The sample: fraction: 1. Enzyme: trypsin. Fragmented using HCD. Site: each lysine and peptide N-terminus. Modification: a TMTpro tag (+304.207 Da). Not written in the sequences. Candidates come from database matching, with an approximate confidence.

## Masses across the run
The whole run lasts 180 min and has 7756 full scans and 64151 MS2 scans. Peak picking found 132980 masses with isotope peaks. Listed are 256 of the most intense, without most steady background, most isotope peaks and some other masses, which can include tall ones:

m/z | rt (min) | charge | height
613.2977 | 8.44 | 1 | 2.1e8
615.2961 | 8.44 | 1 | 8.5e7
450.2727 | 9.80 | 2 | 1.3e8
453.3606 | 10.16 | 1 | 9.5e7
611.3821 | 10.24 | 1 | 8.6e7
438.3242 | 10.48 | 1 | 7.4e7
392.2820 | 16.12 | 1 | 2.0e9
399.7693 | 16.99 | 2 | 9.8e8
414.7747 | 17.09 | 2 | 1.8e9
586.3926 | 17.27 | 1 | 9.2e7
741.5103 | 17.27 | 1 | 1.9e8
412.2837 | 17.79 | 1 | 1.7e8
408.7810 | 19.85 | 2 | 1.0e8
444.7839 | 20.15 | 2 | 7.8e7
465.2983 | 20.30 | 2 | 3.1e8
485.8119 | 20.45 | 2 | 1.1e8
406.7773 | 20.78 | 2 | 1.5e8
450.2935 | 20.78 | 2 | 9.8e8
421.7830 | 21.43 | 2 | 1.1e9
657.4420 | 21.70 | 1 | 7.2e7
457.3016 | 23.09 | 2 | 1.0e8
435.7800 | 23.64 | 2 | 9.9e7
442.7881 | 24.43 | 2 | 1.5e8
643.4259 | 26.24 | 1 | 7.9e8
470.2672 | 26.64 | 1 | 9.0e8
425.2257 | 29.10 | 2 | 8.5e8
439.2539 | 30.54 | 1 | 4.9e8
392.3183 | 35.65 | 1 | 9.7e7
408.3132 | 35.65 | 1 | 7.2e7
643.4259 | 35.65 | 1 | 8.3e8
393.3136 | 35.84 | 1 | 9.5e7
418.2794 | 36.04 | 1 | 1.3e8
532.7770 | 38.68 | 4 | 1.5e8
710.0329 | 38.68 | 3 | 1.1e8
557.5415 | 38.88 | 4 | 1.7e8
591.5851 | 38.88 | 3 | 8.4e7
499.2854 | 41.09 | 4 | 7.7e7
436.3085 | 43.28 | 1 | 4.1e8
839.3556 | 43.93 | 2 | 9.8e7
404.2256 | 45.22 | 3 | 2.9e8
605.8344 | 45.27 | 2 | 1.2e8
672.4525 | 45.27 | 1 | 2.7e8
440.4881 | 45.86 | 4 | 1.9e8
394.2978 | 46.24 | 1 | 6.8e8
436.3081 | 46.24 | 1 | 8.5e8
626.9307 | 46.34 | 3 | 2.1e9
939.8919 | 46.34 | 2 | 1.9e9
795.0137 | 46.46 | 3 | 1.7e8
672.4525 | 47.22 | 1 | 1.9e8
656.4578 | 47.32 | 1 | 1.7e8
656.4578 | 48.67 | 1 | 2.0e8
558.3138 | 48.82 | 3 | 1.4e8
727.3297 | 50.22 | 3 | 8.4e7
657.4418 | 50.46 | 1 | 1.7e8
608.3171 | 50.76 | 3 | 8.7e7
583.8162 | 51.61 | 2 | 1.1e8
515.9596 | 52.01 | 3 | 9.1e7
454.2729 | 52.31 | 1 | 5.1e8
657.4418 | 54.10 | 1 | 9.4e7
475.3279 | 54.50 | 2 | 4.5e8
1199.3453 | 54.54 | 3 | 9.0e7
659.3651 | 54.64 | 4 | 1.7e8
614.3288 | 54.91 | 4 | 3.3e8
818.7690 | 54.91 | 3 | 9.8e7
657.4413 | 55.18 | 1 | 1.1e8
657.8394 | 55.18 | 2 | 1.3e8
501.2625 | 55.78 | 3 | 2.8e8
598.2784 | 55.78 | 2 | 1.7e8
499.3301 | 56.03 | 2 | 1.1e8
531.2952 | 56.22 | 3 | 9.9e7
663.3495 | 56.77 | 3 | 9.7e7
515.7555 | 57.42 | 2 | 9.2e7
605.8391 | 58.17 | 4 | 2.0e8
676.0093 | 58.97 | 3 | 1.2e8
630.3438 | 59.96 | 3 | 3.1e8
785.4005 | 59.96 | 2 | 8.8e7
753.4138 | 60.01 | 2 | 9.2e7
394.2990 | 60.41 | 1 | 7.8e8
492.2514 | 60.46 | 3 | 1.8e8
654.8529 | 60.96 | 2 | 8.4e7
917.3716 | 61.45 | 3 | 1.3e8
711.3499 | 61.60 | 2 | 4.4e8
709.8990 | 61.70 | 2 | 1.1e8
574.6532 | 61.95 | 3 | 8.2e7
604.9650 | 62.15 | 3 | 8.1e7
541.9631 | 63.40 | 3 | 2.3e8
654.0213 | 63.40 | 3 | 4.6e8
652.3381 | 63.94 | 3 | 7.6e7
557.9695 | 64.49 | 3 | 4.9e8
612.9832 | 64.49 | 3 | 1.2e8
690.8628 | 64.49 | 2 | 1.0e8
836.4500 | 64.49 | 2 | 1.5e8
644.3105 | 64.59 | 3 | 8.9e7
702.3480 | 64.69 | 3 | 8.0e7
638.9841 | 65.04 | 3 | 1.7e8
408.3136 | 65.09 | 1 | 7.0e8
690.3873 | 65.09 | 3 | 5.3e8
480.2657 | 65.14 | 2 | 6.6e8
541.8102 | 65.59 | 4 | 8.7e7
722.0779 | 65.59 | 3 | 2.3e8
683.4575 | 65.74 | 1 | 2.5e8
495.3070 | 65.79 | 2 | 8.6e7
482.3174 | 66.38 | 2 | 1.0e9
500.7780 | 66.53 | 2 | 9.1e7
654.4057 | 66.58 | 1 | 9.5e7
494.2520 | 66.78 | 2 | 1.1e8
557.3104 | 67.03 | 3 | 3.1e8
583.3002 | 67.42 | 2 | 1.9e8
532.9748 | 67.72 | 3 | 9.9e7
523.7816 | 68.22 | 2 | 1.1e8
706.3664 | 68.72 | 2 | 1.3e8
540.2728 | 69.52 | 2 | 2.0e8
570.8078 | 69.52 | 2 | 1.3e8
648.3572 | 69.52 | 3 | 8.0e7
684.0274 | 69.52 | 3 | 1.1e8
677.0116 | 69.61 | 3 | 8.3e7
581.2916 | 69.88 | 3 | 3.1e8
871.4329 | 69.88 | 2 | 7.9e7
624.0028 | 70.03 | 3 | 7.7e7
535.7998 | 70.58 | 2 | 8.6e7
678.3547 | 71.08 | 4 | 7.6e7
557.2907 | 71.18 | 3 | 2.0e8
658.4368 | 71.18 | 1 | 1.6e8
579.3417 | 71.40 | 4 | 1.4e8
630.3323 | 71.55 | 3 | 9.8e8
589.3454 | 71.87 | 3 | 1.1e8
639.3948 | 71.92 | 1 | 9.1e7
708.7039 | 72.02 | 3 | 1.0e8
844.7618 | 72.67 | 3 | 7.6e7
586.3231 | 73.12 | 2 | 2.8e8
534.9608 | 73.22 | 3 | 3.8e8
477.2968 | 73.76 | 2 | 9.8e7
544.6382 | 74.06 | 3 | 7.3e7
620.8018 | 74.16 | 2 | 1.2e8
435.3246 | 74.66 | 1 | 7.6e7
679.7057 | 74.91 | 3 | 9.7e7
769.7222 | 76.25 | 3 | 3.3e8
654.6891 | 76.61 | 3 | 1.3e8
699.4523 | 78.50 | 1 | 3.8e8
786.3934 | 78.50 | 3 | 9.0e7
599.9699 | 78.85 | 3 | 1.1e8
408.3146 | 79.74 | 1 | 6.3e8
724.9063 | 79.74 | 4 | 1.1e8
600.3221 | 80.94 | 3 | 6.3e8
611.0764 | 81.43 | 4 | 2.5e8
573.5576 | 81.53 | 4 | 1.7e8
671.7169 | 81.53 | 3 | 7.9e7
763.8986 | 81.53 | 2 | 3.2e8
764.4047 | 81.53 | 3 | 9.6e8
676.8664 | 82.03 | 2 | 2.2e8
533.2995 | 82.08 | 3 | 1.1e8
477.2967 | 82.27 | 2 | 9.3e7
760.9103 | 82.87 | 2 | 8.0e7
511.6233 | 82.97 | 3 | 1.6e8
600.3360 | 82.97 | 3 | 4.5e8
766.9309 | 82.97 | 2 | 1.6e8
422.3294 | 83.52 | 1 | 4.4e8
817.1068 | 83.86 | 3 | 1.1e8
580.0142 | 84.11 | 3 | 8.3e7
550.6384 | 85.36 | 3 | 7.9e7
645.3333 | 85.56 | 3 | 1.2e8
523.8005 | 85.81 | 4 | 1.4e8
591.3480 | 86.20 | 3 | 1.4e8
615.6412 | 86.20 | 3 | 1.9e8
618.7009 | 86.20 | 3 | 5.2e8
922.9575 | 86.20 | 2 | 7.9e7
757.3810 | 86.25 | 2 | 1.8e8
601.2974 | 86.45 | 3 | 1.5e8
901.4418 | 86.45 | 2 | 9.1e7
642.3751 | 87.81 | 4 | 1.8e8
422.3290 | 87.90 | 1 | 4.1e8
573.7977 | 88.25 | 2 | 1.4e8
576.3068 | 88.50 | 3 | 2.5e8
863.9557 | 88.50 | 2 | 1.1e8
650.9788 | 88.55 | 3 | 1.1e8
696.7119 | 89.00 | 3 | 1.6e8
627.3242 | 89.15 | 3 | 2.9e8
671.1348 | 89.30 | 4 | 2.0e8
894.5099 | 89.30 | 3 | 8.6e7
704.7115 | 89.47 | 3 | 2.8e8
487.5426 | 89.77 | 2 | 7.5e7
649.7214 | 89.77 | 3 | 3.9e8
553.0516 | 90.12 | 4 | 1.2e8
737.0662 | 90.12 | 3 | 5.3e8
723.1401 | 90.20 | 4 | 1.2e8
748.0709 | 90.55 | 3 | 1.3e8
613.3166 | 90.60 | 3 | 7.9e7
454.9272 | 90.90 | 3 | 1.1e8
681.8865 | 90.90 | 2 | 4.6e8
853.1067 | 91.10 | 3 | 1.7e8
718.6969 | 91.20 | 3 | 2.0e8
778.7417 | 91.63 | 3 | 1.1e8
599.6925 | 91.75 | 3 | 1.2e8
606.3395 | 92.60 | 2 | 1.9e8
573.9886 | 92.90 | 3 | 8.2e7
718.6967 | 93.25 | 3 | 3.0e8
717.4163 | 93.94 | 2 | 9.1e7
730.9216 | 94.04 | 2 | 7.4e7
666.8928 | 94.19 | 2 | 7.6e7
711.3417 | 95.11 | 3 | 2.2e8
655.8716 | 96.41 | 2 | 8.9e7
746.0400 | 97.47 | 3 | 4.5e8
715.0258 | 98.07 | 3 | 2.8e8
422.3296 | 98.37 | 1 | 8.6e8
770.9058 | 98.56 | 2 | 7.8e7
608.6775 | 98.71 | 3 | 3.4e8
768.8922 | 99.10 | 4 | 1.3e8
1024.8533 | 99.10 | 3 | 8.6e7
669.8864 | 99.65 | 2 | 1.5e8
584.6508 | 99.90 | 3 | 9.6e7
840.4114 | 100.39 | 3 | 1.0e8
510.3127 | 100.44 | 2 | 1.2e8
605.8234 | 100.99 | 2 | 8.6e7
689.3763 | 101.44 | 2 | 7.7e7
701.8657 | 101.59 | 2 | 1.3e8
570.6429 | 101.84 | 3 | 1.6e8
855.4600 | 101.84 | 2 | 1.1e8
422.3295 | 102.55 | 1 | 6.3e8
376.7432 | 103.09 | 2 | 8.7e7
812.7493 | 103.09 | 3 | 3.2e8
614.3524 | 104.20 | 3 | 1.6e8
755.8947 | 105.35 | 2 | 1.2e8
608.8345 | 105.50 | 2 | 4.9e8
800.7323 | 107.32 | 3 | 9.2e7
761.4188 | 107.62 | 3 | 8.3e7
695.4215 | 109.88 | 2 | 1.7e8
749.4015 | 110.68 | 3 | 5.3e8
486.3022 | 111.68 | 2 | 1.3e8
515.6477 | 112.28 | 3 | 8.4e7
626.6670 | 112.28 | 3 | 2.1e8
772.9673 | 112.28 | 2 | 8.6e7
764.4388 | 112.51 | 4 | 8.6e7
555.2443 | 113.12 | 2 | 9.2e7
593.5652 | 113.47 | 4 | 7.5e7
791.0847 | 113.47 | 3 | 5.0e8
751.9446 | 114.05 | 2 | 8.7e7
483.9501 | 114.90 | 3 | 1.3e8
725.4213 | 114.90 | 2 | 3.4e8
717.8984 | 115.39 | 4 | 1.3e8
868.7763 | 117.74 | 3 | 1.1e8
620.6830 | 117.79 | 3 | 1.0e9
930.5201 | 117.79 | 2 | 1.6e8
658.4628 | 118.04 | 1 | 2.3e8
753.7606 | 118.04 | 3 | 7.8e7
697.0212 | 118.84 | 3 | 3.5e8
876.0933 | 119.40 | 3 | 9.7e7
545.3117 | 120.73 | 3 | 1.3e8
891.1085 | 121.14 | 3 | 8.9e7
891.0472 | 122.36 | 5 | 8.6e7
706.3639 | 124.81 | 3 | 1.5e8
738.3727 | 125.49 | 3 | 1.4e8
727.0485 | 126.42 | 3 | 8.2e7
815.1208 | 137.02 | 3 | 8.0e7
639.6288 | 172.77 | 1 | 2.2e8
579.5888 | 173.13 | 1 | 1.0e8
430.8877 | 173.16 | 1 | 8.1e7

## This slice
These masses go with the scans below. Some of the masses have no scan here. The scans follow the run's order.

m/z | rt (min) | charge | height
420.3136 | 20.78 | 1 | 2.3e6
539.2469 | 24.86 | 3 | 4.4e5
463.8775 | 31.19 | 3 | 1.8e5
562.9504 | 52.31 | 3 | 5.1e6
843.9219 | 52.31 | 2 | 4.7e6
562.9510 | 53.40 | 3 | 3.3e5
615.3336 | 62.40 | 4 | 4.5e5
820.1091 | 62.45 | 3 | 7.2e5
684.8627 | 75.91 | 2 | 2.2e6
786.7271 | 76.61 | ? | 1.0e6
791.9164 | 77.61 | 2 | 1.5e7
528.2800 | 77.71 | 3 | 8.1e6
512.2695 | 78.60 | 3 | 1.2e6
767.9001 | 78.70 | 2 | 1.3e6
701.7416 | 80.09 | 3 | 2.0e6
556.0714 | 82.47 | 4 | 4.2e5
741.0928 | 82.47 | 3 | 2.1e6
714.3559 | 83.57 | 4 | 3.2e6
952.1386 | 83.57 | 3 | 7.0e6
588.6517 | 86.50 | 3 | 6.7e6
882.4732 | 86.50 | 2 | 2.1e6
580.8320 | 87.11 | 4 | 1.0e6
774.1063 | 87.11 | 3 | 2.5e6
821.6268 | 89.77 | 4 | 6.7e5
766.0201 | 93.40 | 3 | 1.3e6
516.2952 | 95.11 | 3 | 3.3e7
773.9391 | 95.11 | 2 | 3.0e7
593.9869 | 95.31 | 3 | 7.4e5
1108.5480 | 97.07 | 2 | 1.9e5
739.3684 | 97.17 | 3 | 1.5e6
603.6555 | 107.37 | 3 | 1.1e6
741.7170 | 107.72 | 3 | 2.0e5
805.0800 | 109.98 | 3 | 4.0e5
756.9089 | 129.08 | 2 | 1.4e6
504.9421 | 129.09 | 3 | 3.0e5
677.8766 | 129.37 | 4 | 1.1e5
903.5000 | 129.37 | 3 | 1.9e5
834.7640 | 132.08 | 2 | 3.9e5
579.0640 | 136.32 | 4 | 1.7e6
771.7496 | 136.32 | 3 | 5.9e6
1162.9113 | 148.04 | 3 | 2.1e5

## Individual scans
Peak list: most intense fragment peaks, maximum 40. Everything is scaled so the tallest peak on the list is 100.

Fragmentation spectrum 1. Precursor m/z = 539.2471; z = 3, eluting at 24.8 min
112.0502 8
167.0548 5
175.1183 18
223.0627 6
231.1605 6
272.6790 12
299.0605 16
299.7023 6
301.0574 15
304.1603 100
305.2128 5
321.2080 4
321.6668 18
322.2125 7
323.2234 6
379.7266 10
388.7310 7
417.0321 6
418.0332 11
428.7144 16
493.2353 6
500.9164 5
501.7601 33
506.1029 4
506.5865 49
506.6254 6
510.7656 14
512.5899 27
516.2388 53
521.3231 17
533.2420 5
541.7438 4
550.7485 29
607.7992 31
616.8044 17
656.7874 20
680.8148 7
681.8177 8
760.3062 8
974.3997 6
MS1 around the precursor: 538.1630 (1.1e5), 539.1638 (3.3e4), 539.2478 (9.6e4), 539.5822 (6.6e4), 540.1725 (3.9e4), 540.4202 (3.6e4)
Putative peptide: RT(ph)VDEDPDER (confidence 0.99)
Marked peaks:
y1	175.1183
b1++	231.1605
b2-H3PO4++	272.6790
y2	304.1603
intact tag	305.2128
b2++	321.6668
b3-H3PO4++	322.2125
b4-H3PO4++	379.7266
b4++	428.7144
b5++	493.2353
b6-H3PO4++	501.7601
p-H3PO4+++	506.5865
y4	516.2388
p-H2O+++	533.2420
b6-H2O++	541.7438
b6++	550.7485
b8-H3PO4++	607.7992
b8++	656.7874
y6	760.3062
y8	974.3997

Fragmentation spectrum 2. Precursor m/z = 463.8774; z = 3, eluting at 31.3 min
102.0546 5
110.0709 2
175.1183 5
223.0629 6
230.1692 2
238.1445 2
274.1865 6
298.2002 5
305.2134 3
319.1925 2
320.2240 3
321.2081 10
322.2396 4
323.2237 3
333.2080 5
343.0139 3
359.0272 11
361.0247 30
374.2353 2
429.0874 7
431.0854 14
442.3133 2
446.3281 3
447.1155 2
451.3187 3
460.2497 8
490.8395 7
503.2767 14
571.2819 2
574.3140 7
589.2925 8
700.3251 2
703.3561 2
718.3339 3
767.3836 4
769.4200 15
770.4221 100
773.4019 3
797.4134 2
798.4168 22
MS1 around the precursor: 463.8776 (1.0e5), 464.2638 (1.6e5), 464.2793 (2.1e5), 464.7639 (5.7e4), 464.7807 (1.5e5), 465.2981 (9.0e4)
Putative peptide: S(ph)EAEEGEVR (confidence 0.99)
Marked peaks:
imm(E)	102.0546
y1	175.1183
y2	274.1865
intact tag	305.2134
y4	460.2497
b2-H3PO4	503.2767
y5-H2O	571.2819
b3-H3PO4	574.3140
y5	589.2925
y6-H2O	700.3251
b4-H3PO4	703.3561
y6	718.3339

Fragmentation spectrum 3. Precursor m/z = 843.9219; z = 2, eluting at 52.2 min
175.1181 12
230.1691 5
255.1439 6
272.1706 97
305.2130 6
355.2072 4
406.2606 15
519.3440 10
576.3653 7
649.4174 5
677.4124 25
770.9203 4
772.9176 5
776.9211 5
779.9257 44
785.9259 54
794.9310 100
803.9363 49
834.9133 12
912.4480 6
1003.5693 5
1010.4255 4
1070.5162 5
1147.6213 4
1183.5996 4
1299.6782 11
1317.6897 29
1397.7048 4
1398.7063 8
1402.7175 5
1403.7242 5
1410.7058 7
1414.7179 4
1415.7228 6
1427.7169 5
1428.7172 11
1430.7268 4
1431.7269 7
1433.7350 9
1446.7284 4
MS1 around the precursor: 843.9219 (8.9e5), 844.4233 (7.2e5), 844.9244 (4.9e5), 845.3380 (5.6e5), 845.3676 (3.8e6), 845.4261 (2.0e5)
Putative peptide: TLGTPTQSGST(ph)PR (confidence 0.95)
Marked peaks:
y1	175.1181
y2-NH3	255.1439
y2	272.1706
intact tag	305.2130
y3-H3PO4	355.2072
b1	406.2606
b2	519.3440
b3	576.3653
a4	649.4174
b4	677.4124
p-H3PO4++	794.9310
p-H2O++	834.9133
y9-H3PO4	912.4480
b7	1003.5693
y9	1010.4255
y11-H3PO4	1070.5162
b9	1147.6213
y12-H3PO4	1183.5996
b11-H3PO4	1317.6897

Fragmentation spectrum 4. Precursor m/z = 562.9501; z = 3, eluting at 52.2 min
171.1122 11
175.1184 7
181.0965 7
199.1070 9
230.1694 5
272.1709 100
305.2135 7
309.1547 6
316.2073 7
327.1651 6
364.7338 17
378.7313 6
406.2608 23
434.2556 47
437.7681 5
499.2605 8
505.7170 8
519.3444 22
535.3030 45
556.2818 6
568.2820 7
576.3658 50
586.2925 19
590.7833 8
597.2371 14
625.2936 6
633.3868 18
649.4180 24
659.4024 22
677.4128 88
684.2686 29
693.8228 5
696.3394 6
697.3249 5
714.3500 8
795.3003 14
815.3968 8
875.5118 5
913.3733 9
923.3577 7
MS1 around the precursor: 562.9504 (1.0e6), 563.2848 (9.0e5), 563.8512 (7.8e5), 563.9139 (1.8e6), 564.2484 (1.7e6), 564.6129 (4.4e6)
Same neutral mass as scan 3, at another charge and at about the same time. Shared peaks include that scan's b1, b2, b3, b4, y1 and y2.
Putative peptide: TLGTPTQSGST(ph)PR (confidence 0.90); or TLGTPTQSGS(ph)TPR (confidence 0.10)
The site of the modification is ambiguous.
Marked peaks, taking the likeliest candidate:
int(LG)	171.1122
y1	175.1184
int(TP-H2O)	181.0965
int(TP)	199.1070
y2	272.1709
intact tag	305.2135
int(PTQ-H2O)	309.1547
int(PTQ)	327.1651
b1	406.2608
y5-H3PO4	499.2605
y9++	505.7170
b2	519.3444
b3	576.3658
y6-H3PO4	586.2925
y5	597.2371
a4	649.4180
b4-H2O	659.4024
b4	677.4128
y6	684.2686
y7-H3PO4	714.3500
y7-NH3	795.3003
y8-H3PO4	815.3968
b6	875.5118
y8	913.3733

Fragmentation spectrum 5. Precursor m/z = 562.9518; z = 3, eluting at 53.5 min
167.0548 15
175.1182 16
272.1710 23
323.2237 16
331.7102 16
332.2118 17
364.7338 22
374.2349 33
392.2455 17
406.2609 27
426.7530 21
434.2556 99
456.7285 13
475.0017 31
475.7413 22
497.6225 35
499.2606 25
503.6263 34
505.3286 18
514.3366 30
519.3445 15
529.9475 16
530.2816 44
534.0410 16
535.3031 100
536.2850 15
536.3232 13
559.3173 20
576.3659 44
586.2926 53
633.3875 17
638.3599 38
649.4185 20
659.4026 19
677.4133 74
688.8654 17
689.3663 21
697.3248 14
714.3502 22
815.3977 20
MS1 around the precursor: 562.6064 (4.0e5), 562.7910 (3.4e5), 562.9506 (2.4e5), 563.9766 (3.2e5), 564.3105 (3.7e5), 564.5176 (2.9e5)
Same neutral mass as scan 3, in a different charge state. The peaks in common include that scan's b1, b2, b3, b4, y1 and y2.
Putative peptide: TLGTPTQSGST(ph)PR (confidence 0.55); or TLGTPTQSGS(ph)TPR (confidence 0.35); or TLGTPTQS(ph)GSTPR (confidence 0.05)
The site of the modification is ambiguous.
Marked peaks, taking the likeliest candidate:
y1	175.1182
y2	272.1710
b1	406.2609
y9-H3PO4++	456.7285
y5-H3PO4	499.2606
b2	519.3445
b3	576.3659
y6-H3PO4	586.2926
a4	649.4185
b4-H2O	659.4026
b4	677.4133
y7-H3PO4	714.3502
y8-H3PO4	815.3977

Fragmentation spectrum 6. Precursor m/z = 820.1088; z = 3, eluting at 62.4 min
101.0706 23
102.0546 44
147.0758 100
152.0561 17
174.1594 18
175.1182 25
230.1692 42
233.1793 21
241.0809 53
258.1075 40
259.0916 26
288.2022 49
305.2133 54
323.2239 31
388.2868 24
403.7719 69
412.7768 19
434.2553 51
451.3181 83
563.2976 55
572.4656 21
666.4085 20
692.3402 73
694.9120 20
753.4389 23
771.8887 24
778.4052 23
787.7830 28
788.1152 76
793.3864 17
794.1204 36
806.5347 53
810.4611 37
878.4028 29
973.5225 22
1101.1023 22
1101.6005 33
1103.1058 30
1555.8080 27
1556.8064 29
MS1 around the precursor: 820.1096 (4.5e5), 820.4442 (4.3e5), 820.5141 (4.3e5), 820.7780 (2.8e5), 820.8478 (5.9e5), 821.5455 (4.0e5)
Putative peptide: KS(ph)PPATGSAYGSSQK (confidence 0.80); or something unlisted (confidence 0.20)
Marked peaks:
imm(Q)	101.0706
intact tag	305.2133
b2-H3PO4++	403.7719
y1	451.3181
y3	666.4085
y4	753.4389
b2-H3PO4	806.5347
y5	810.4611
y6	973.5225

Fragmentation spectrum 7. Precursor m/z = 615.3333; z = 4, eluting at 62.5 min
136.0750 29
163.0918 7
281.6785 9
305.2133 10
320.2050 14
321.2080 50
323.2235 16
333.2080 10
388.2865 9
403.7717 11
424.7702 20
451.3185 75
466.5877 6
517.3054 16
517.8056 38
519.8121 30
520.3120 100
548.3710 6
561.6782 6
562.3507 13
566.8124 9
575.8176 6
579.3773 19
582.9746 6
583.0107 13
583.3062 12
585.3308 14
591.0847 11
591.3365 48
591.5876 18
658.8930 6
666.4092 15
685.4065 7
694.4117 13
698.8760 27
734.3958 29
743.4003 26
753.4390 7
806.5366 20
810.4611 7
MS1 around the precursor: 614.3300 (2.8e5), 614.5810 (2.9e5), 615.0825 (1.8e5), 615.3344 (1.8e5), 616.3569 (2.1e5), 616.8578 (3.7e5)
Putative peptide: KS(ph)PPATGSAYGSSQK (confidence 0.99)
Marked peaks:
imm(Y)	136.0750
y2-NH3++	281.6785
intact tag	305.2133
b2-H3PO4++	403.7717
y1	451.3185
y2-NH3	562.3507
y2	579.3773
b5++	585.3308
b8-H3PO4++	658.8930
y3	666.4092
b9-H3PO4++	694.4117
b8-H2O++	698.8760
b9-H2O++	734.3958
b9++	743.4003
y4	753.4390
b2-H3PO4	806.5366
y5	810.4611

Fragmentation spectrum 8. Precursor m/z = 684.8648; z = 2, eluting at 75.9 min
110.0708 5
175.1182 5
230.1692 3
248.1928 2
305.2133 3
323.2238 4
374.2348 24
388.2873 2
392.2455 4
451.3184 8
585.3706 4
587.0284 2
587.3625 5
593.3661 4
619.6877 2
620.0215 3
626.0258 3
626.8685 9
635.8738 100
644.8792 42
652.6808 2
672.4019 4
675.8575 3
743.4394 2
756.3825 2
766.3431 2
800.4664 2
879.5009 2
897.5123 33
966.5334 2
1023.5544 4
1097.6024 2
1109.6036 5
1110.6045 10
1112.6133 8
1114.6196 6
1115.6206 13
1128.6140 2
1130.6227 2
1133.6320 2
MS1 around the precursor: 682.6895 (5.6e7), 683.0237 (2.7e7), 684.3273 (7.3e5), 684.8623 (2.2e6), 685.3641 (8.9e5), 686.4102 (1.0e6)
Putative peptide: S(ph)PGASPLLSR (confidence 0.98)
Marked peaks:
y1	175.1182
intact tag	305.2133
y5	585.3706
p-H3PO4++	635.8738
y6	672.4019
p-H2O++	675.8575
y7	743.4394
b5-H2O	766.3431
y8	800.4664
y9-H2O	879.5009
y9	897.5123

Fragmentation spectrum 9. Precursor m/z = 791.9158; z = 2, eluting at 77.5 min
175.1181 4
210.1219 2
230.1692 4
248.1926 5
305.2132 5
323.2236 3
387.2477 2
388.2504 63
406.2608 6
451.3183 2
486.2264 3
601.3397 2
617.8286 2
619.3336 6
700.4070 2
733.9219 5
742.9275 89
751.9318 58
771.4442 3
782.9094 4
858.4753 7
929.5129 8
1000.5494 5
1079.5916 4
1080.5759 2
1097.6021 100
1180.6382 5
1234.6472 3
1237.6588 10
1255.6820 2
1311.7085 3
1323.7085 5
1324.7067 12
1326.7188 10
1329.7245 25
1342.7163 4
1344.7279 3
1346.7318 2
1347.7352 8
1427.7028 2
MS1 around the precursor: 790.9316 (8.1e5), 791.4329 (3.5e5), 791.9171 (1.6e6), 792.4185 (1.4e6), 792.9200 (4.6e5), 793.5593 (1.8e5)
Putative peptide: T(ph)PAASAVNLAGAR (confidence 0.99)
Marked peaks:
y1	175.1181
intact tag	305.2132
b1	486.2264
y6	601.3397
y7	700.4070
p-H3PO4++	742.9275
y8	771.4442
p-H2O++	782.9094
y9	858.4753
y10	929.5129
y11	1000.5494
y12-H2O	1079.5916
y12-NH3	1080.5759
y12	1097.6021

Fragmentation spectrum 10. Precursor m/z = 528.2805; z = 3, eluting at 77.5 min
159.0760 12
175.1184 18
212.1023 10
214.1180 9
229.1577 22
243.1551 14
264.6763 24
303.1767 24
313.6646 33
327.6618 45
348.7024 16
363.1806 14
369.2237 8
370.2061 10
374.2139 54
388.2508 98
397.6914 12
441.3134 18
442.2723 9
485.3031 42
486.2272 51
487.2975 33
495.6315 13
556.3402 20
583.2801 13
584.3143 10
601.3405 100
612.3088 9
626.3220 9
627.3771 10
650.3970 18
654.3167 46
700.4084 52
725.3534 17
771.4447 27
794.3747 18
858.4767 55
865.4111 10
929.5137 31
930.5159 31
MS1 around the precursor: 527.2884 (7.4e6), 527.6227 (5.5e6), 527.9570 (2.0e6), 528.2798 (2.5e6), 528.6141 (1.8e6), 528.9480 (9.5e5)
The same neutral mass as scan 9, in a different charge state and at about the same time. The peaks in common include that scan's b1, y1, y6, y7, y8, y9 and y10.
Putative peptide: T(ph)PAASAVNLAGAR (confidence 0.99)
Marked peaks:
int(AS)	159.0760
y1	175.1184
int(VN)	214.1180
y3	303.1767
y4	374.2139
b2-H3PO4	485.3031
b1	486.2272
y5	487.2975
b3-H3PO4	556.3402
b2	583.2801
y6-NH3	584.3143
y6	601.3405
a3	626.3220
b4-H3PO4	627.3771
b3	654.3167
y7	700.4084
b4	725.3534
y8	771.4447
b5-H2O	794.3747
y9	858.4767
b6-H2O	865.4111
y10	929.5137
y10 13C	930.5159

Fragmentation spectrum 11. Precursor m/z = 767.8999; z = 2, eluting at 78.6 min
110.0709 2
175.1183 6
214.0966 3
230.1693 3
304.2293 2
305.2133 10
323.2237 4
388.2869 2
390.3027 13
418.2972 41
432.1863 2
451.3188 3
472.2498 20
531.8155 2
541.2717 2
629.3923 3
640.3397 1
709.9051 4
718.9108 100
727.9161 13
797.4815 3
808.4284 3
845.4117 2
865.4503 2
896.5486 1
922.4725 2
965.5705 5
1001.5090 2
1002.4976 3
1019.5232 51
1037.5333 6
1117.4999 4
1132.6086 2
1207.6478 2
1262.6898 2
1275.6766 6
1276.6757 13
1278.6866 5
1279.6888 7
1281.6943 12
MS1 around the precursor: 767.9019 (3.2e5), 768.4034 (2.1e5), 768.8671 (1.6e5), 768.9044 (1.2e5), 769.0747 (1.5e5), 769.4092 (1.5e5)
Putative peptide: LPGGPAVS(ph)PAER (confidence 0.99)
Marked peaks:
y1	175.1183
intact tag	305.2133
a1	390.3027
b1	418.2972
y4	472.2498
y5-H3PO4	541.2717
b4	629.3923
y6-H3PO4	640.3397
p-H3PO4++	718.9108
b6	797.4815
y8-H3PO4	808.4284
y9-H3PO4	865.4503
b7	896.5486
y10-H3PO4	922.4725
b8-H3PO4	965.5705
y11-H3PO4	1019.5232
y11	1117.4999

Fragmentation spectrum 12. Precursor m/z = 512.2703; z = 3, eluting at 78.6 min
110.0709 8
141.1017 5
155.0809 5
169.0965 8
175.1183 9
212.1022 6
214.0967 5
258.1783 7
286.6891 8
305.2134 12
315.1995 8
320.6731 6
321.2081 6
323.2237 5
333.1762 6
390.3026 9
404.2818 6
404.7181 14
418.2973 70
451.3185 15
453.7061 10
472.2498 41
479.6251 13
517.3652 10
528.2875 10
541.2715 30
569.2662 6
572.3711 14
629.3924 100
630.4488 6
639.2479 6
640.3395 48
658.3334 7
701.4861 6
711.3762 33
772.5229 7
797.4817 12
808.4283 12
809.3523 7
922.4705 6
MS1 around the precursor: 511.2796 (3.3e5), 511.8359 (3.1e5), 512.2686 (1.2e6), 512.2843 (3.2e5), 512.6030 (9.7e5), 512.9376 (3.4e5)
The same neutral mass as scan 11, at another charge and at about the same time. The peaks in common include that scan's b1, b4, b6, y1 and y4.
Putative peptide: LPGGPAVS(ph)PAER (confidence 0.99)
Marked peaks:
int(PA-CO)	141.1017
int(PG)	155.0809
int(PA)	169.0965
y1	175.1183
int(PGG)	212.1022
intact tag	305.2134
y6-H3PO4++	320.6731
a1	390.3026
y8-H3PO4++	404.7181
b1	418.2973
y8++	453.7061
y4	472.2498
y5-H3PO4	541.2715
b3	572.3711
b4	629.3924
y5	639.2479
y6-H3PO4	640.3395
y7-H3PO4	711.3762
b6	797.4817
y8-H3PO4	808.4283
y7	809.3523
y10-H3PO4	922.4705

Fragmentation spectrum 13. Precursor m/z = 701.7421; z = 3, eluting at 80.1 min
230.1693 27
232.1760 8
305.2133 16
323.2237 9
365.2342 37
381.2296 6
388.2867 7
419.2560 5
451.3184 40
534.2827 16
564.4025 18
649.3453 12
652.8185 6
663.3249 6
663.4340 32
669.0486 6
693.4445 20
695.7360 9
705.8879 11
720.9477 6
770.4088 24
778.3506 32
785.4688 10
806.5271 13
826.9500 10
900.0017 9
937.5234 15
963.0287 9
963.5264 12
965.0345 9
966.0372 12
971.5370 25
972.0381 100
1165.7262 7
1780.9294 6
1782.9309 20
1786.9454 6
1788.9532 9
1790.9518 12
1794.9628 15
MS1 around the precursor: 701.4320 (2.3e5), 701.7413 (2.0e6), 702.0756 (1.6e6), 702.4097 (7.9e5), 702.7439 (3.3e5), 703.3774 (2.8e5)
Putative peptide: VLS(ph)T(ph)KIEIK (confidence 0.55); or something unlisted (confidence 0.45)
Marked peaks:
intact tag	305.2133
y1	451.3184
y2	564.4025
b5++	649.3453
y3	693.4445
p-H2O+++	695.7360
b6++	705.8879
b7++	770.4088
y4	806.5271
b8++	826.9500

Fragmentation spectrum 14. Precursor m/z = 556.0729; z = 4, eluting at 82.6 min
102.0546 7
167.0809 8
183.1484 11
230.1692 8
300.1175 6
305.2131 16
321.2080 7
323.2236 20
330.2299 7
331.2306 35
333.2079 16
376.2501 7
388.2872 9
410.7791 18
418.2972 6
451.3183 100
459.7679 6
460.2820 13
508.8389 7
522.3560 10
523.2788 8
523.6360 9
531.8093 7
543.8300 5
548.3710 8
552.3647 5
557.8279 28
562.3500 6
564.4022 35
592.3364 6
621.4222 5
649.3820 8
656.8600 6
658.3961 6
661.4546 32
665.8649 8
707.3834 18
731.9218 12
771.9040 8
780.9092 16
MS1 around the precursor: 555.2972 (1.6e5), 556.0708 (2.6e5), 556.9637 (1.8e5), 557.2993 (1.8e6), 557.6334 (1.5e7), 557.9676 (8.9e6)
Putative peptide: KT(ph)PVSETEPLK (confidence 0.99)
Marked peaks:
imm(E)	102.0546
intact tag	305.2131
y3++	331.2306
b2-H3PO4++	410.7791
y1	451.3183
b2++	459.7679
b4-H3PO4++	508.8389
b4++	557.8279
y2	564.4022
b5-H2O++	592.3364
b6-H2O++	656.8600
y3	661.4546
b6++	665.8649
b7-H2O++	707.3834
b8-H3PO4++	731.9218
b8-H2O++	771.9040
b8++	780.9092

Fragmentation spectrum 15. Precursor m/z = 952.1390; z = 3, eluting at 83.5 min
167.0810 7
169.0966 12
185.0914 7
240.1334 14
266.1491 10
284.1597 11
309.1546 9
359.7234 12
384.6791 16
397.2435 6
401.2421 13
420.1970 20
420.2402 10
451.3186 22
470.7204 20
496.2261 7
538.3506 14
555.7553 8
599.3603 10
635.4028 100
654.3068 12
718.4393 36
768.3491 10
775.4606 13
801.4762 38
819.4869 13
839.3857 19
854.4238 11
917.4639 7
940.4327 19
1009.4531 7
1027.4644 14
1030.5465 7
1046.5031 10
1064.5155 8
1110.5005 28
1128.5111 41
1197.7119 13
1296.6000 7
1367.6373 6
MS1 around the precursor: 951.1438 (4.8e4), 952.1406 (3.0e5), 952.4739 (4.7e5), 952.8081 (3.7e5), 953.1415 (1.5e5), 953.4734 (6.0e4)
Putative peptide: DSM(ox)NATSTPAASSPSVLTT(ph)PSK (confidence 0.98)
Marked peaks:
int(SP-H2O)	167.0810
int(PA)	169.0966
int(SP)	185.0914
int(PAA)	240.1334
int(PSV-H2O)	266.1491
int(PSV)	284.1597
y4-H3PO4++	359.7234
int(PSVL)	397.2435
b1	420.2402
y1	451.3186
y2	538.3506
y3	635.4028
b3	654.3068
y4-H3PO4	718.4393
b4	768.3491
y5-H3PO4	819.4869
b5	839.3857
y5	917.4639
b6	940.4327
b7-H2O	1009.4531
b7	1027.4644
y6	1030.5465
b8-CH4SO	1064.5155
b8-H2O	1110.5005
b8	1128.5111
b10	1296.6000
b11	1367.6373

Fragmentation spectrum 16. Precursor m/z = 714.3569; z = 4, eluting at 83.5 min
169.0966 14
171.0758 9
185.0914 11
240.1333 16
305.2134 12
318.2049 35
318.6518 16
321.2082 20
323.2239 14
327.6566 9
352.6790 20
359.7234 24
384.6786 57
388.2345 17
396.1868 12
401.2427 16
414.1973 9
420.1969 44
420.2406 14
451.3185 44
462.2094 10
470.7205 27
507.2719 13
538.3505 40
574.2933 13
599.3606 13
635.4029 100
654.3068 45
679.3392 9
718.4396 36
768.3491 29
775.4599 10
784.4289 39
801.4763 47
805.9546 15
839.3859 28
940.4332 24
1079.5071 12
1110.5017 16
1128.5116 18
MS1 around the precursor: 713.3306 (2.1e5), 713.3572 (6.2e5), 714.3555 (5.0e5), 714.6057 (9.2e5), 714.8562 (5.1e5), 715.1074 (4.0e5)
Same neutral mass as scan 15, in a different charge state and at about the same time. The peaks in common include scan 15's b3, b4, b5, b6, b8, y1, y2 and y3.
Putative peptide: DSM(ox)NATSTPAASSPSVLTT(ph)PSK (confidence 0.95)
Marked peaks:
int(PA)	169.0966
int(SP)	185.0914
int(PAA)	240.1333
intact tag	305.2134
y3++	318.2049
y4-H3PO4++	359.7234
int(PAASS)	414.1973
b1	420.2406
y1	451.3185
b2	507.2719
y2	538.3505
y3	635.4029
b3	654.3068
y4-H3PO4	718.4396
b4	768.3491
b5	839.3859
b6	940.4332
b8-H2O	1110.5017
b8	1128.5116

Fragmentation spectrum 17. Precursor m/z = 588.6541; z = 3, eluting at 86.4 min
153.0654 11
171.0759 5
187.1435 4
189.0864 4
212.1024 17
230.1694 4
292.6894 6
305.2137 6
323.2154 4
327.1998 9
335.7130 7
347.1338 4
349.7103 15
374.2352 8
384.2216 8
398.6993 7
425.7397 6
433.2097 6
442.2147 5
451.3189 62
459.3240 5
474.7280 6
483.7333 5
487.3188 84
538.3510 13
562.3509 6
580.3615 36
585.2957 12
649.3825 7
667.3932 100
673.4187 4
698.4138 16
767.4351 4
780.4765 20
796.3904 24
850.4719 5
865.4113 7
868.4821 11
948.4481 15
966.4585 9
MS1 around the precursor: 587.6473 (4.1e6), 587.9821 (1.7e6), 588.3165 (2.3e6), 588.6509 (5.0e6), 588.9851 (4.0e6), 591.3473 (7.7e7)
Putative peptide: S(ph)LPNSTLSEK (confidence 0.99)
Marked peaks:
int(ST-H2O)	171.0759
int(ST)	189.0864
int(PN)	212.1024
intact tag	305.2137
y1	451.3189
b2-H3PO4	487.3188
y2-H2O	562.3509
y2	580.3615
b2	585.2957
y3-H2O	649.3825
y3	667.3932
b4-H3PO4	698.4138
y4	780.4765
b4	796.3904
b5-H2O	865.4113
b6-H2O	966.4585

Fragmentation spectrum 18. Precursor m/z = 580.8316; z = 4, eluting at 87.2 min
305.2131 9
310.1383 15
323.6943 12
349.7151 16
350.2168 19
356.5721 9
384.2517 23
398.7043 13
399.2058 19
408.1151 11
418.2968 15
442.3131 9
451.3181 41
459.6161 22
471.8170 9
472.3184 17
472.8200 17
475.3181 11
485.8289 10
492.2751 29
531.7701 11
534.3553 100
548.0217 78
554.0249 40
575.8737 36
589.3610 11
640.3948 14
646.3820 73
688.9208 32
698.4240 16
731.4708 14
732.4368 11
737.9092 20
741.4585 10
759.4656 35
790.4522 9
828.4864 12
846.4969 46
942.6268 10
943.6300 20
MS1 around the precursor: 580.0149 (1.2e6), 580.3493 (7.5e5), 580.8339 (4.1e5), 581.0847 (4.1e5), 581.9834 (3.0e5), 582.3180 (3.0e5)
Putative peptide: LGNGLSPET(ph)PSKK (confidence 0.98)
Marked peaks:
intact tag	305.2131
y4+++	356.5721
int(PET(ph))	408.1151
b1	418.2968
y2++	442.3131
y1	451.3181
b2	475.3181
y3++	485.8289
y7+++	492.2751
y4++	534.3553
y5-H3PO4++	575.8737
b3	589.3610
y6-H3PO4++	640.3948
b4	646.3820
y7-H3PO4++	688.9208
a5	731.4708
y8-H3PO4++	732.4368
y7++	737.9092
b5-H2O	741.4585
b5	759.4656
b6-H2O	828.4864
b6	846.4969

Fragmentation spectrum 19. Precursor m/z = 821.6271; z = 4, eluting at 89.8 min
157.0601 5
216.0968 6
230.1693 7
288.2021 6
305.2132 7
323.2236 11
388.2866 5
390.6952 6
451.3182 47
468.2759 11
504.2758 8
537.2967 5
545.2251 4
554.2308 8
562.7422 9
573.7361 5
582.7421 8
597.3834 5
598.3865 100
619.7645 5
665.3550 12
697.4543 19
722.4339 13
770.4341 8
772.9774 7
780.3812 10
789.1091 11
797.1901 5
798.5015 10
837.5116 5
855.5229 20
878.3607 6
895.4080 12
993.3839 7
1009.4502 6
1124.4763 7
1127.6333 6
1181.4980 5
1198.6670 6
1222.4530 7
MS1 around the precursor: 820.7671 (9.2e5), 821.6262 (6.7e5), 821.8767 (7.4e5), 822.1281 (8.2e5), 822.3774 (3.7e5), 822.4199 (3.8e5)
Putative peptide: YS(ph)QDDNDGGSSSSGASSVAGSQGTVFK (confidence 0.99)
Marked peaks:
int(SQ)	216.0968
intact tag	305.2132
y1	451.3182
b1	468.2759
b2-H3PO4	537.2967
y2	598.3865
b3-H3PO4	665.3550
y3	697.4543
b4-H3PO4	780.3812
y4	798.5015
y5-H2O	837.5116
y5	855.5229
b4	878.3607
b5-H3PO4	895.4080
b5	993.3839
b6-H3PO4	1009.4502
b7-H3PO4	1124.4763
y8	1127.6333
b8-H3PO4	1181.4980
y9	1198.6670
b7	1222.4530

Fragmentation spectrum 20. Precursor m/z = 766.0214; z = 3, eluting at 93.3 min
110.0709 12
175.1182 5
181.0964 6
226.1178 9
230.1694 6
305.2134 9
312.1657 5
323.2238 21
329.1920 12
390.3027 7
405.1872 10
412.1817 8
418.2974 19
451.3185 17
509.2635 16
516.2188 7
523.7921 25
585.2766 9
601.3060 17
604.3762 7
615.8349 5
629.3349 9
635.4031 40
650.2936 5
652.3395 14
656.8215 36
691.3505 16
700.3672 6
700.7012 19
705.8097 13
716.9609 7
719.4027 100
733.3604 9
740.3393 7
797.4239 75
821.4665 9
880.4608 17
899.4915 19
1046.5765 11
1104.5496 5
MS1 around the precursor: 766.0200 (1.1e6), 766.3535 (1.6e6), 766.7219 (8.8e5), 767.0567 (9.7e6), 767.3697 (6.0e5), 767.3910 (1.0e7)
Putative peptide: IWDPT(ph)PSHT(ph)PAGAATPGR (confidence 0.99)
Marked peaks:
imm(H)	110.0709
y1	175.1182
int(PAG)	226.1178
intact tag	305.2134
y3-NH3	312.1657
y3	329.1920
a1	390.3027
b1	418.2974
y11-H3PO4++	509.2635
y13-H3PO4++	601.3060
b2	604.3762
y7	629.3349
y13++	650.2936
y8	700.3672
b3	719.4027
p-H3PO4+++	733.3604
y15-H3PO4++	740.3393
y9	797.4239
y10-H3PO4	880.4608
b5-H3PO4	899.4915
y12-H3PO4	1104.5496

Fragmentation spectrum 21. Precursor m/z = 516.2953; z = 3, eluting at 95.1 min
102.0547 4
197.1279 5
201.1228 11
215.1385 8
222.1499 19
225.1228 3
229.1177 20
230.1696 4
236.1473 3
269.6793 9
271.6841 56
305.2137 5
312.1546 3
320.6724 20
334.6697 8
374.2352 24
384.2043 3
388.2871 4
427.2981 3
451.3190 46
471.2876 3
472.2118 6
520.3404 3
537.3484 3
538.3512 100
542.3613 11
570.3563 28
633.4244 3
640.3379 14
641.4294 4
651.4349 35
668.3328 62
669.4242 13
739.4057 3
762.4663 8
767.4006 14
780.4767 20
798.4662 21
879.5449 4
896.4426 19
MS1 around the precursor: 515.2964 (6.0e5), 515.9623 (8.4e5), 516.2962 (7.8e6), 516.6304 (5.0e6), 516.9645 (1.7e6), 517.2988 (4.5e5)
Putative peptide: S(ph)PVVELSK (confidence 0.99)
Marked peaks:
imm(E)	102.0547
int(PV)	197.1279
int(LS)	201.1228
int(VE)	229.1177
y2++	269.6793
intact tag	305.2137
y1	451.3190
b2-H3PO4	471.2876
b1	472.2118
y2-H2O	520.3404
y2	538.3512
b3-H3PO4	570.3563
y3-H2O	633.4244
a3	640.3379
y3	651.4349
b3	668.3328
b4-H3PO4	669.4242
a4	739.4057
y4-H2O	762.4663
b4	767.4006
y4	780.4767
b5-H3PO4	798.4662
y5	879.5449
b5	896.4426

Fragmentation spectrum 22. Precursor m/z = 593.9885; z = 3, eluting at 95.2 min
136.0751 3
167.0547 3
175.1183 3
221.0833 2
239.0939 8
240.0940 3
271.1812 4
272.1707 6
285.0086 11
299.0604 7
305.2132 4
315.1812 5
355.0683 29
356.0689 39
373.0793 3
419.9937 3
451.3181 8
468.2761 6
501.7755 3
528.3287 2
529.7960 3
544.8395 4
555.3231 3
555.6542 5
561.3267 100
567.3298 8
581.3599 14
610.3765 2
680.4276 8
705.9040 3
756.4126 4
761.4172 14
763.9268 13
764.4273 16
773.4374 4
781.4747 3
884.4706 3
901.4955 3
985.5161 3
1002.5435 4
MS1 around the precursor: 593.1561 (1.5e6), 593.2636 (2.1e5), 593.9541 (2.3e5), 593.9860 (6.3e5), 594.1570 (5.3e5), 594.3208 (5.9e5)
Putative peptide: YIVTQYS(ph)LRPR (confidence 0.99)
Marked peaks:
imm(Y)	136.0751
y1	175.1183
y4++	271.1812
y2	272.1707
intact tag	305.2132
b1	468.2761
y8-H3PO4++	501.7755
p-H3PO4+++	561.3267
b2	581.3599
y5-H3PO4	610.3765
b3	680.4276
b9-H3PO4++	705.9040
y6-H3PO4	773.4374
b4	781.4747
y7-H3PO4	901.4955
y8-H3PO4	1002.5435

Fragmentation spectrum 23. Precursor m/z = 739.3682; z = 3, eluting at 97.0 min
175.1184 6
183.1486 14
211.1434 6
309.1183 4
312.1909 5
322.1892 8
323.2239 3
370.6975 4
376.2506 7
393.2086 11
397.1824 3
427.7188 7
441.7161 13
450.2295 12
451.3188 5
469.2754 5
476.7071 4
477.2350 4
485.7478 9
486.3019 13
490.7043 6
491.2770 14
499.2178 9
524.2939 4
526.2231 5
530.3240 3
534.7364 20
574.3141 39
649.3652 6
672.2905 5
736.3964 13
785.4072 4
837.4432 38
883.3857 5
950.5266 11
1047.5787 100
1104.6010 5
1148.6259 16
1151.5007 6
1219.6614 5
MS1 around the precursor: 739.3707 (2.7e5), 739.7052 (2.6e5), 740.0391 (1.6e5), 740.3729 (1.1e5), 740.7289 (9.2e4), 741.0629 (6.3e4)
Putative peptide: ADT(ph)PNNATPITSYPTLR (confidence 0.99)
Marked peaks:
y1	175.1184
int(PI-CO)	183.1486
int(PI)	211.1434
int(TPI)	312.1909
b1	376.2506
int(PNNA)	397.1824
y4-NH3	469.2754
y4	486.3019
b2	491.2770
y9++	524.2939
b3-H3PO4	574.3141
y5	649.3652
b3	672.2905
y6	736.3964
b5-H3PO4	785.4072
y7	837.4432
b5	883.3857
y8	950.5266
y9	1047.5787
y10	1148.6259
b8-H2O	1151.5007
y11	1219.6614

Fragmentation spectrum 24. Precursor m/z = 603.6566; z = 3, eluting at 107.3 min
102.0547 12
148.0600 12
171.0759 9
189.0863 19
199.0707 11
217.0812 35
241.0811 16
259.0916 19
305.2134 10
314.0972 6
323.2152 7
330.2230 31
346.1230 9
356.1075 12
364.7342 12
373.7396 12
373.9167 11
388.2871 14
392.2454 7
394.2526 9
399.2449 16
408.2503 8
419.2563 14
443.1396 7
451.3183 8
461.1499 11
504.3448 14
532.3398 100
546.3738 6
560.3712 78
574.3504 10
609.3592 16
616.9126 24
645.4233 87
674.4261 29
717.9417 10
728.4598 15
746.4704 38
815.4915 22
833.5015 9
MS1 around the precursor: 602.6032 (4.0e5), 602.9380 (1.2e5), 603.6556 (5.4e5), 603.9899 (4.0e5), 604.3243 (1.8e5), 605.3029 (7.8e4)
Putative peptide: SIS(ph)LKLDSEE (confidence 0.90)
Marked peaks:
imm(E)	102.0547
y1	148.0600
y2-H2O	259.0916
intact tag	305.2134
y3-H2O	346.1230
b1	392.2454
y4-H2O	461.1499
b5-H3PO4++	560.3712
b3-H3PO4	574.3504
b5++	609.3592
b6-H3PO4++	616.9126
b7-H3PO4++	674.4261
b8-H3PO4++	717.9417

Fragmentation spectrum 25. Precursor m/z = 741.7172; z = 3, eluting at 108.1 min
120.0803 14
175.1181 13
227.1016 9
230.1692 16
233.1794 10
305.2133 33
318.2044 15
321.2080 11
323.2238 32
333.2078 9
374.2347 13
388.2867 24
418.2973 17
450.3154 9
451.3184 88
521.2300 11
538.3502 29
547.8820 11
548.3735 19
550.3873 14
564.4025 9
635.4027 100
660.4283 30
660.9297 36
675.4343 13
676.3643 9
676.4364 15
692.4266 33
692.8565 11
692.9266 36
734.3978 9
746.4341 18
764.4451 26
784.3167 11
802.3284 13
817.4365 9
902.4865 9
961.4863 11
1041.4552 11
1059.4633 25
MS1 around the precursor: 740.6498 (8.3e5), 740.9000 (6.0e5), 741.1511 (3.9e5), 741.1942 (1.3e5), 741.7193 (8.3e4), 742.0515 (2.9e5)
Putative peptide: S(ph)NDTLSGISSIEPSK (confidence 0.90)
Marked peaks:
int(EP)	227.1016
intact tag	305.2133
y3++	318.2044
y1	451.3184
y2	538.3502
y3	635.4027
y4-H2O	746.4341
y4	764.4451
b4-H2O	784.3167
b4	802.3284
b5-H3PO4	817.4365
b7-H3PO4	961.4863
b7-H2O	1041.4552
b7	1059.4633

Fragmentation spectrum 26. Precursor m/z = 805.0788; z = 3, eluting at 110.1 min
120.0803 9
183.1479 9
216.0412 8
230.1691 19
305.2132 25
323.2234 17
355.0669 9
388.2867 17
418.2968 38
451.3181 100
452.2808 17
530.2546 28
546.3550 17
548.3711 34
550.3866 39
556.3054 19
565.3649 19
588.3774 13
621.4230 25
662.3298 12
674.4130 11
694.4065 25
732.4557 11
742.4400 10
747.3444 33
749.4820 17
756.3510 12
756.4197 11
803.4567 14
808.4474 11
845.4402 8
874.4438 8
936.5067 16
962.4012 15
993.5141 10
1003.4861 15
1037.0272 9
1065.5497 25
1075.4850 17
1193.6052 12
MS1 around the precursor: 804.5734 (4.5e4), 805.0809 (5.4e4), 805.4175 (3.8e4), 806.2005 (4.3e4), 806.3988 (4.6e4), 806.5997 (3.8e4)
Putative peptide: FLENQEQEY(ph)VQAVK (confidence 0.99)
Marked peaks:
imm(F)	120.0803
imm(Y(ph))	216.0412
intact tag	305.2132
y1	451.3181
b1	452.2808
y2	550.3866
b2	565.3649
y3	621.4230
b3	694.4065
y4-NH3	732.4557
y4	749.4820
b4	808.4474
b5	936.5067
b6	1065.5497
b7	1193.6052

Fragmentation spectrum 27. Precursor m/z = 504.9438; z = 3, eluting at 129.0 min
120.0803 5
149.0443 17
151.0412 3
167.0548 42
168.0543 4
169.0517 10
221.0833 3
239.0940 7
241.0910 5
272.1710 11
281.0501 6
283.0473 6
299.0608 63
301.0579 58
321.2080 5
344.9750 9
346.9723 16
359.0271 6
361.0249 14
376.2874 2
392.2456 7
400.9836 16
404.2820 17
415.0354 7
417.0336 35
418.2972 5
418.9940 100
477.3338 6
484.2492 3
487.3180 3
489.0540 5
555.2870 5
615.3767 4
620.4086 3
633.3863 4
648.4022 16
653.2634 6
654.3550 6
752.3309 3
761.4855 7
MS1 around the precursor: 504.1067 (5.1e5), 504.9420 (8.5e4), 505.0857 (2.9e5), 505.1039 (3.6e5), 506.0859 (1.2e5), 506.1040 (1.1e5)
Putative peptide: VPFLVAET(ph)PR (confidence 0.95)
Marked peaks:
imm(F)	120.0803
y2	272.1710
a1	376.2874
b1	404.2820
y4-H3PO4	484.2492
y5-H3PO4	555.2870
a3	620.4086
b3	648.4022
y5	653.2634
y6-H3PO4	654.3550
y6	752.3309
b4	761.4855

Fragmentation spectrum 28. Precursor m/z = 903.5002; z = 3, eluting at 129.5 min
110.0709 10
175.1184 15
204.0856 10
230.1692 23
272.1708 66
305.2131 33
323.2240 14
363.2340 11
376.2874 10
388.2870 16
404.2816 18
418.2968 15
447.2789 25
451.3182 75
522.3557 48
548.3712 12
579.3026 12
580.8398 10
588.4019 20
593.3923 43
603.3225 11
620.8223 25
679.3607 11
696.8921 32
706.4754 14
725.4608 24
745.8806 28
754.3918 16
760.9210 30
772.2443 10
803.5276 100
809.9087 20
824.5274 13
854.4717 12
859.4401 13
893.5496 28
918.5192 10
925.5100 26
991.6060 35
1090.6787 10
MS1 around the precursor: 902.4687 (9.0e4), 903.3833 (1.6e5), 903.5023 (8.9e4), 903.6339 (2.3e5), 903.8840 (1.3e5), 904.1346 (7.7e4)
Putative peptide: LGLHVS(ph)PSTVDQVSTPLAAK (confidence 0.98)
Marked peaks:
imm(H)	110.0709
intact tag	305.2131
b4++	363.2340
b1	418.2968
b6-H3PO4++	447.2789
y1	451.3182
y2	522.3557
b8-H2O++	579.3026
b3	588.4019
y3	593.3923
b10-H2O++	679.3607
b11-H3PO4++	696.8921
y4	706.4754
b4	725.4608
b11++	745.8806
b12-H3PO4++	760.9210
y5	803.5276
b12++	809.9087
b5	824.5274
b13++	859.4401
b6-H3PO4	893.5496
y7	991.6060
y8	1090.6787

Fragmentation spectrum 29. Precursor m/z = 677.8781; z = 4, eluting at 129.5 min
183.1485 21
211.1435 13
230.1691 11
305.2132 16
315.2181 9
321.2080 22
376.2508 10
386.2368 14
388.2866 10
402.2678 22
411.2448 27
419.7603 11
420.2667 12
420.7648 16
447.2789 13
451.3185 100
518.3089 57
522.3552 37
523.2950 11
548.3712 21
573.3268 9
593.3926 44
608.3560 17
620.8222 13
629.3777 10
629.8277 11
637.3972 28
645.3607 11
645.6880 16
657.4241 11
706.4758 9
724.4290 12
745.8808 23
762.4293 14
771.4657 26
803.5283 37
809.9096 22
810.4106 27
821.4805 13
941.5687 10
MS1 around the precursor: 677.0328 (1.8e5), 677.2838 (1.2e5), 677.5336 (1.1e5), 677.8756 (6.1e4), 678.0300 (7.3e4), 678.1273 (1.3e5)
Same neutral mass as scan 28, at another charge and at about the same time. The peaks in common include that scan's b11++, b12++, y1, y2, y3, y4 and y5.
Putative peptide: LGLHVS(ph)PSTVDQVSTPLAAK (confidence 0.70); or something unlisted (confidence 0.30)
Marked peaks:
intact tag	305.2132
y5++	402.2678
b6-H3PO4++	447.2789
y1	451.3185
y2	522.3552
y3	593.3926
b9-H2O++	629.8277
y4	706.4758
b11++	745.8808
y5	803.5283
b12++	809.9096
b12++ 13C	810.4106

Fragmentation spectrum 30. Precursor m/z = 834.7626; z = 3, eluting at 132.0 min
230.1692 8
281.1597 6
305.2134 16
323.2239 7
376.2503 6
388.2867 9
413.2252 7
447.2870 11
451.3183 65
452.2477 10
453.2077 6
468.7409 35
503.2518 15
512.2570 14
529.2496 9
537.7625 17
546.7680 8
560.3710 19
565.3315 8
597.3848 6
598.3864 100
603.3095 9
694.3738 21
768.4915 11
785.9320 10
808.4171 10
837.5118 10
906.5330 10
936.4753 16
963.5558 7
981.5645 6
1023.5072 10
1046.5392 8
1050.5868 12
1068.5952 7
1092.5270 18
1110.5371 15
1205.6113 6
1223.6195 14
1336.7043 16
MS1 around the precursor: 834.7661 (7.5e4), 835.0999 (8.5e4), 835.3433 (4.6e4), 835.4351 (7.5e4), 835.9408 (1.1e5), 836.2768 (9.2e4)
Putative peptide: M(ox)LENQSSLLSGSS(ph)GIFK (confidence 0.75); or M(ox)LENQSSLLSGS(ph)SGIFK (confidence 0.20)
The site of the modification is ambiguous.
Marked peaks, taking the likeliest candidate:
intact tag	305.2134
y1	451.3183
b1	452.2477
y6-NH3++	503.2518
b2	565.3315
y2	598.3864
b3	694.3738
y4	768.4915
b4	808.4171
y5-H3PO4	837.5118
b5	936.4753
y7-H3PO4	981.5645
b6	1023.5072
b7-CH4SO	1046.5392
y8-H3PO4	1068.5952
b7-H2O	1092.5270
b7	1110.5371
b8-H2O	1205.6113
b8	1223.6195
b9	1336.7043

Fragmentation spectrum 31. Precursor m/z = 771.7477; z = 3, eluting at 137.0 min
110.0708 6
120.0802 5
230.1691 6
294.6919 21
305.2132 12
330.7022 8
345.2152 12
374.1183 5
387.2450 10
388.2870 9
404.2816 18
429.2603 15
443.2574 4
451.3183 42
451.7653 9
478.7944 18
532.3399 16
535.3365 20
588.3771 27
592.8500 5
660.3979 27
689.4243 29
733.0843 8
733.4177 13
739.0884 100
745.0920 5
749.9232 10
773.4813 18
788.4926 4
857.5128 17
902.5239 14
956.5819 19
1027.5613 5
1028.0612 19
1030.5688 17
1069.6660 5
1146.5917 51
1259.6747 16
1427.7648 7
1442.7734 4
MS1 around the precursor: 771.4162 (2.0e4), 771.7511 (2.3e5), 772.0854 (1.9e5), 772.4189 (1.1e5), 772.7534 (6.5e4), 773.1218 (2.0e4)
Putative peptide: VQQLEEDIVS(ph)VTHK (confidence 0.99)
Marked peaks:
imm(H)	110.0708
y2++	294.6919
intact tag	305.2132
y3++	345.2152
int(EED)	374.1183
b1	404.2816
y5-H3PO4++	429.2603
y1	451.3183
y6-H3PO4++	478.7944
b2	532.3399
y7-H3PO4++	535.3365
y2	588.3771
y8-H3PO4++	592.8500
b3	660.3979
y3	689.4243
p-H3PO4+++	739.0884
b4	773.4813
y4	788.4926
y5-H3PO4	857.5128
b5	902.5239
y6-H3PO4	956.5819
y7-H3PO4	1069.6660
b7	1146.5917
b8	1259.6747
b10-H3PO4	1427.7648
y10-H3PO4	1442.7734

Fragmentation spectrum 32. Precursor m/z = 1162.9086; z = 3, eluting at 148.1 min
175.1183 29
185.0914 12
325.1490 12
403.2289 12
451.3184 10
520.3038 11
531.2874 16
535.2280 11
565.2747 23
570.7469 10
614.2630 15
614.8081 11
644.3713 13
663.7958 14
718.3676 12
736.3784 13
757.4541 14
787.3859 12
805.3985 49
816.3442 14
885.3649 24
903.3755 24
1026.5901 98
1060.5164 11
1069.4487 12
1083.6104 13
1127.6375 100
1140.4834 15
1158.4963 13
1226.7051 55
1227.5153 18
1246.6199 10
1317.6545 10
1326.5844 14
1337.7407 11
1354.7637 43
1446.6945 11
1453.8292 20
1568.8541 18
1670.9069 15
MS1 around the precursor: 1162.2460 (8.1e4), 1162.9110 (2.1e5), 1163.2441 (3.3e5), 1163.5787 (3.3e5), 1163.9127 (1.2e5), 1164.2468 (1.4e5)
Putative peptide: GSAS(ph)ESPSASVAEATTTDVQVTPTALLQLDR (confidence 0.60); or GSASES(ph)PSASVAEATTTDVQVTPTALLQLDR (confidence 0.35)
The site of the modification is ambiguous.
Marked peaks, taking the likeliest candidate:
y1	175.1183
int(SP)	185.0914
y3	403.2289
b3	520.3038
y4	531.2874
y5	644.3713
b5-H3PO4	718.3676
y6	757.4541
b6-H3PO4	805.3985
b5	816.3442
b6-H2O	885.3649
b6	903.3755
y9	1026.5901
b9-H3PO4	1060.5164
b8-H2O	1069.4487
y10	1127.6375
b9-H2O	1140.4834
b9	1158.4963
y11	1226.7051
b10-H2O	1227.5153
b11-H3PO4	1246.6199
b12-H3PO4	1317.6545
b11-H2O	1326.5844
y12-NH3	1337.7407
y12	1354.7637
b13-H3PO4	1446.6945
y13	1453.8292
y14	1568.8541

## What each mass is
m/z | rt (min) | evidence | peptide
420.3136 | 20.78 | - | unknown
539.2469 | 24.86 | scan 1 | RT(ph)VDEDPDER
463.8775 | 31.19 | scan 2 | S(ph)EAEEGEVR
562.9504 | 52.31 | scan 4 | TLGTPTQSGST(ph)PR (site uncertain)
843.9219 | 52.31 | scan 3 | TLGTPTQSGST(ph)PR
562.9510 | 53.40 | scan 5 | TLGTPTQSGST(ph)PR (site uncertain)
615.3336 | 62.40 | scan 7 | KS(ph)PPATGSAYGSSQK
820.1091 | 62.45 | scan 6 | KS(ph)PPATGSAYGSSQK (uncertain)
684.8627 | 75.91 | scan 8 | S(ph)PGASPLLSR
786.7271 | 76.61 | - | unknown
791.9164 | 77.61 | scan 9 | T(ph)PAASAVNLAGAR
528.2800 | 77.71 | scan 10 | T(ph)PAASAVNLAGAR
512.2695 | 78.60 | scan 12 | LPGGPAVS(ph)PAER
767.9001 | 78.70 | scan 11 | LPGGPAVS(ph)PAER
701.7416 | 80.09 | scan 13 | VLS(ph)T(ph)KIEIK (uncertain)
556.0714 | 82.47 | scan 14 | KT(ph)PVSETEPLK
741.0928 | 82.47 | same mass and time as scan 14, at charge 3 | KT(ph)PVSETEPLK
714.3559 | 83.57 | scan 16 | DSM(ox)NATSTPAASSPSVLTT(ph)PSK
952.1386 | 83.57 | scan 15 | DSM(ox)NATSTPAASSPSVLTT(ph)PSK
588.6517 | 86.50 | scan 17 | S(ph)LPNSTLSEK
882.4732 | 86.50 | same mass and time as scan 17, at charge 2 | S(ph)LPNSTLSEK
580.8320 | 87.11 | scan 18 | LGNGLSPET(ph)PSKK
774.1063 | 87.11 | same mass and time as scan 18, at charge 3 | LGNGLSPET(ph)PSKK
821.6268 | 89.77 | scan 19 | YS(ph)QDDNDGGSSSSGASSVAGSQGTVFK
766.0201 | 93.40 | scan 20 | IWDPT(ph)PSHT(ph)PAGAATPGR
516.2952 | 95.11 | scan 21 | S(ph)PVVELSK
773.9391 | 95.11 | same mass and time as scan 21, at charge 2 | S(ph)PVVELSK
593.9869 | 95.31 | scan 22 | YIVTQYS(ph)LRPR
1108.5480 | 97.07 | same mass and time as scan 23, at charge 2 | ADT(ph)PNNATPITSYPTLR
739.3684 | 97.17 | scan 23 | ADT(ph)PNNATPITSYPTLR
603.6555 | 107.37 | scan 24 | SIS(ph)LKLDSEE
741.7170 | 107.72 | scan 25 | S(ph)NDTLSGISSIEPSK
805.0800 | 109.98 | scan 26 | FLENQEQEY(ph)VQAVK
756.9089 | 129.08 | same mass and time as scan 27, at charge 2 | VPFLVAET(ph)PR
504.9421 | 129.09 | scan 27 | VPFLVAET(ph)PR
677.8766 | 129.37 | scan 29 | LGLHVS(ph)PSTVDQVSTPLAAK (uncertain)
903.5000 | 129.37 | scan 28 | LGLHVS(ph)PSTVDQVSTPLAAK
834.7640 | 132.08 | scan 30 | M(ox)LENQSSLLSGSS(ph)GIFK (site uncertain)
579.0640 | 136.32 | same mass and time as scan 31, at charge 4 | VQQLEEDIVS(ph)VTHK
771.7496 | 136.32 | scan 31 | VQQLEEDIVS(ph)VTHK
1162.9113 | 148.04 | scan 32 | GSAS(ph)ESPSASVAEATTTDVQVTPTALLQLDR (site uncertain)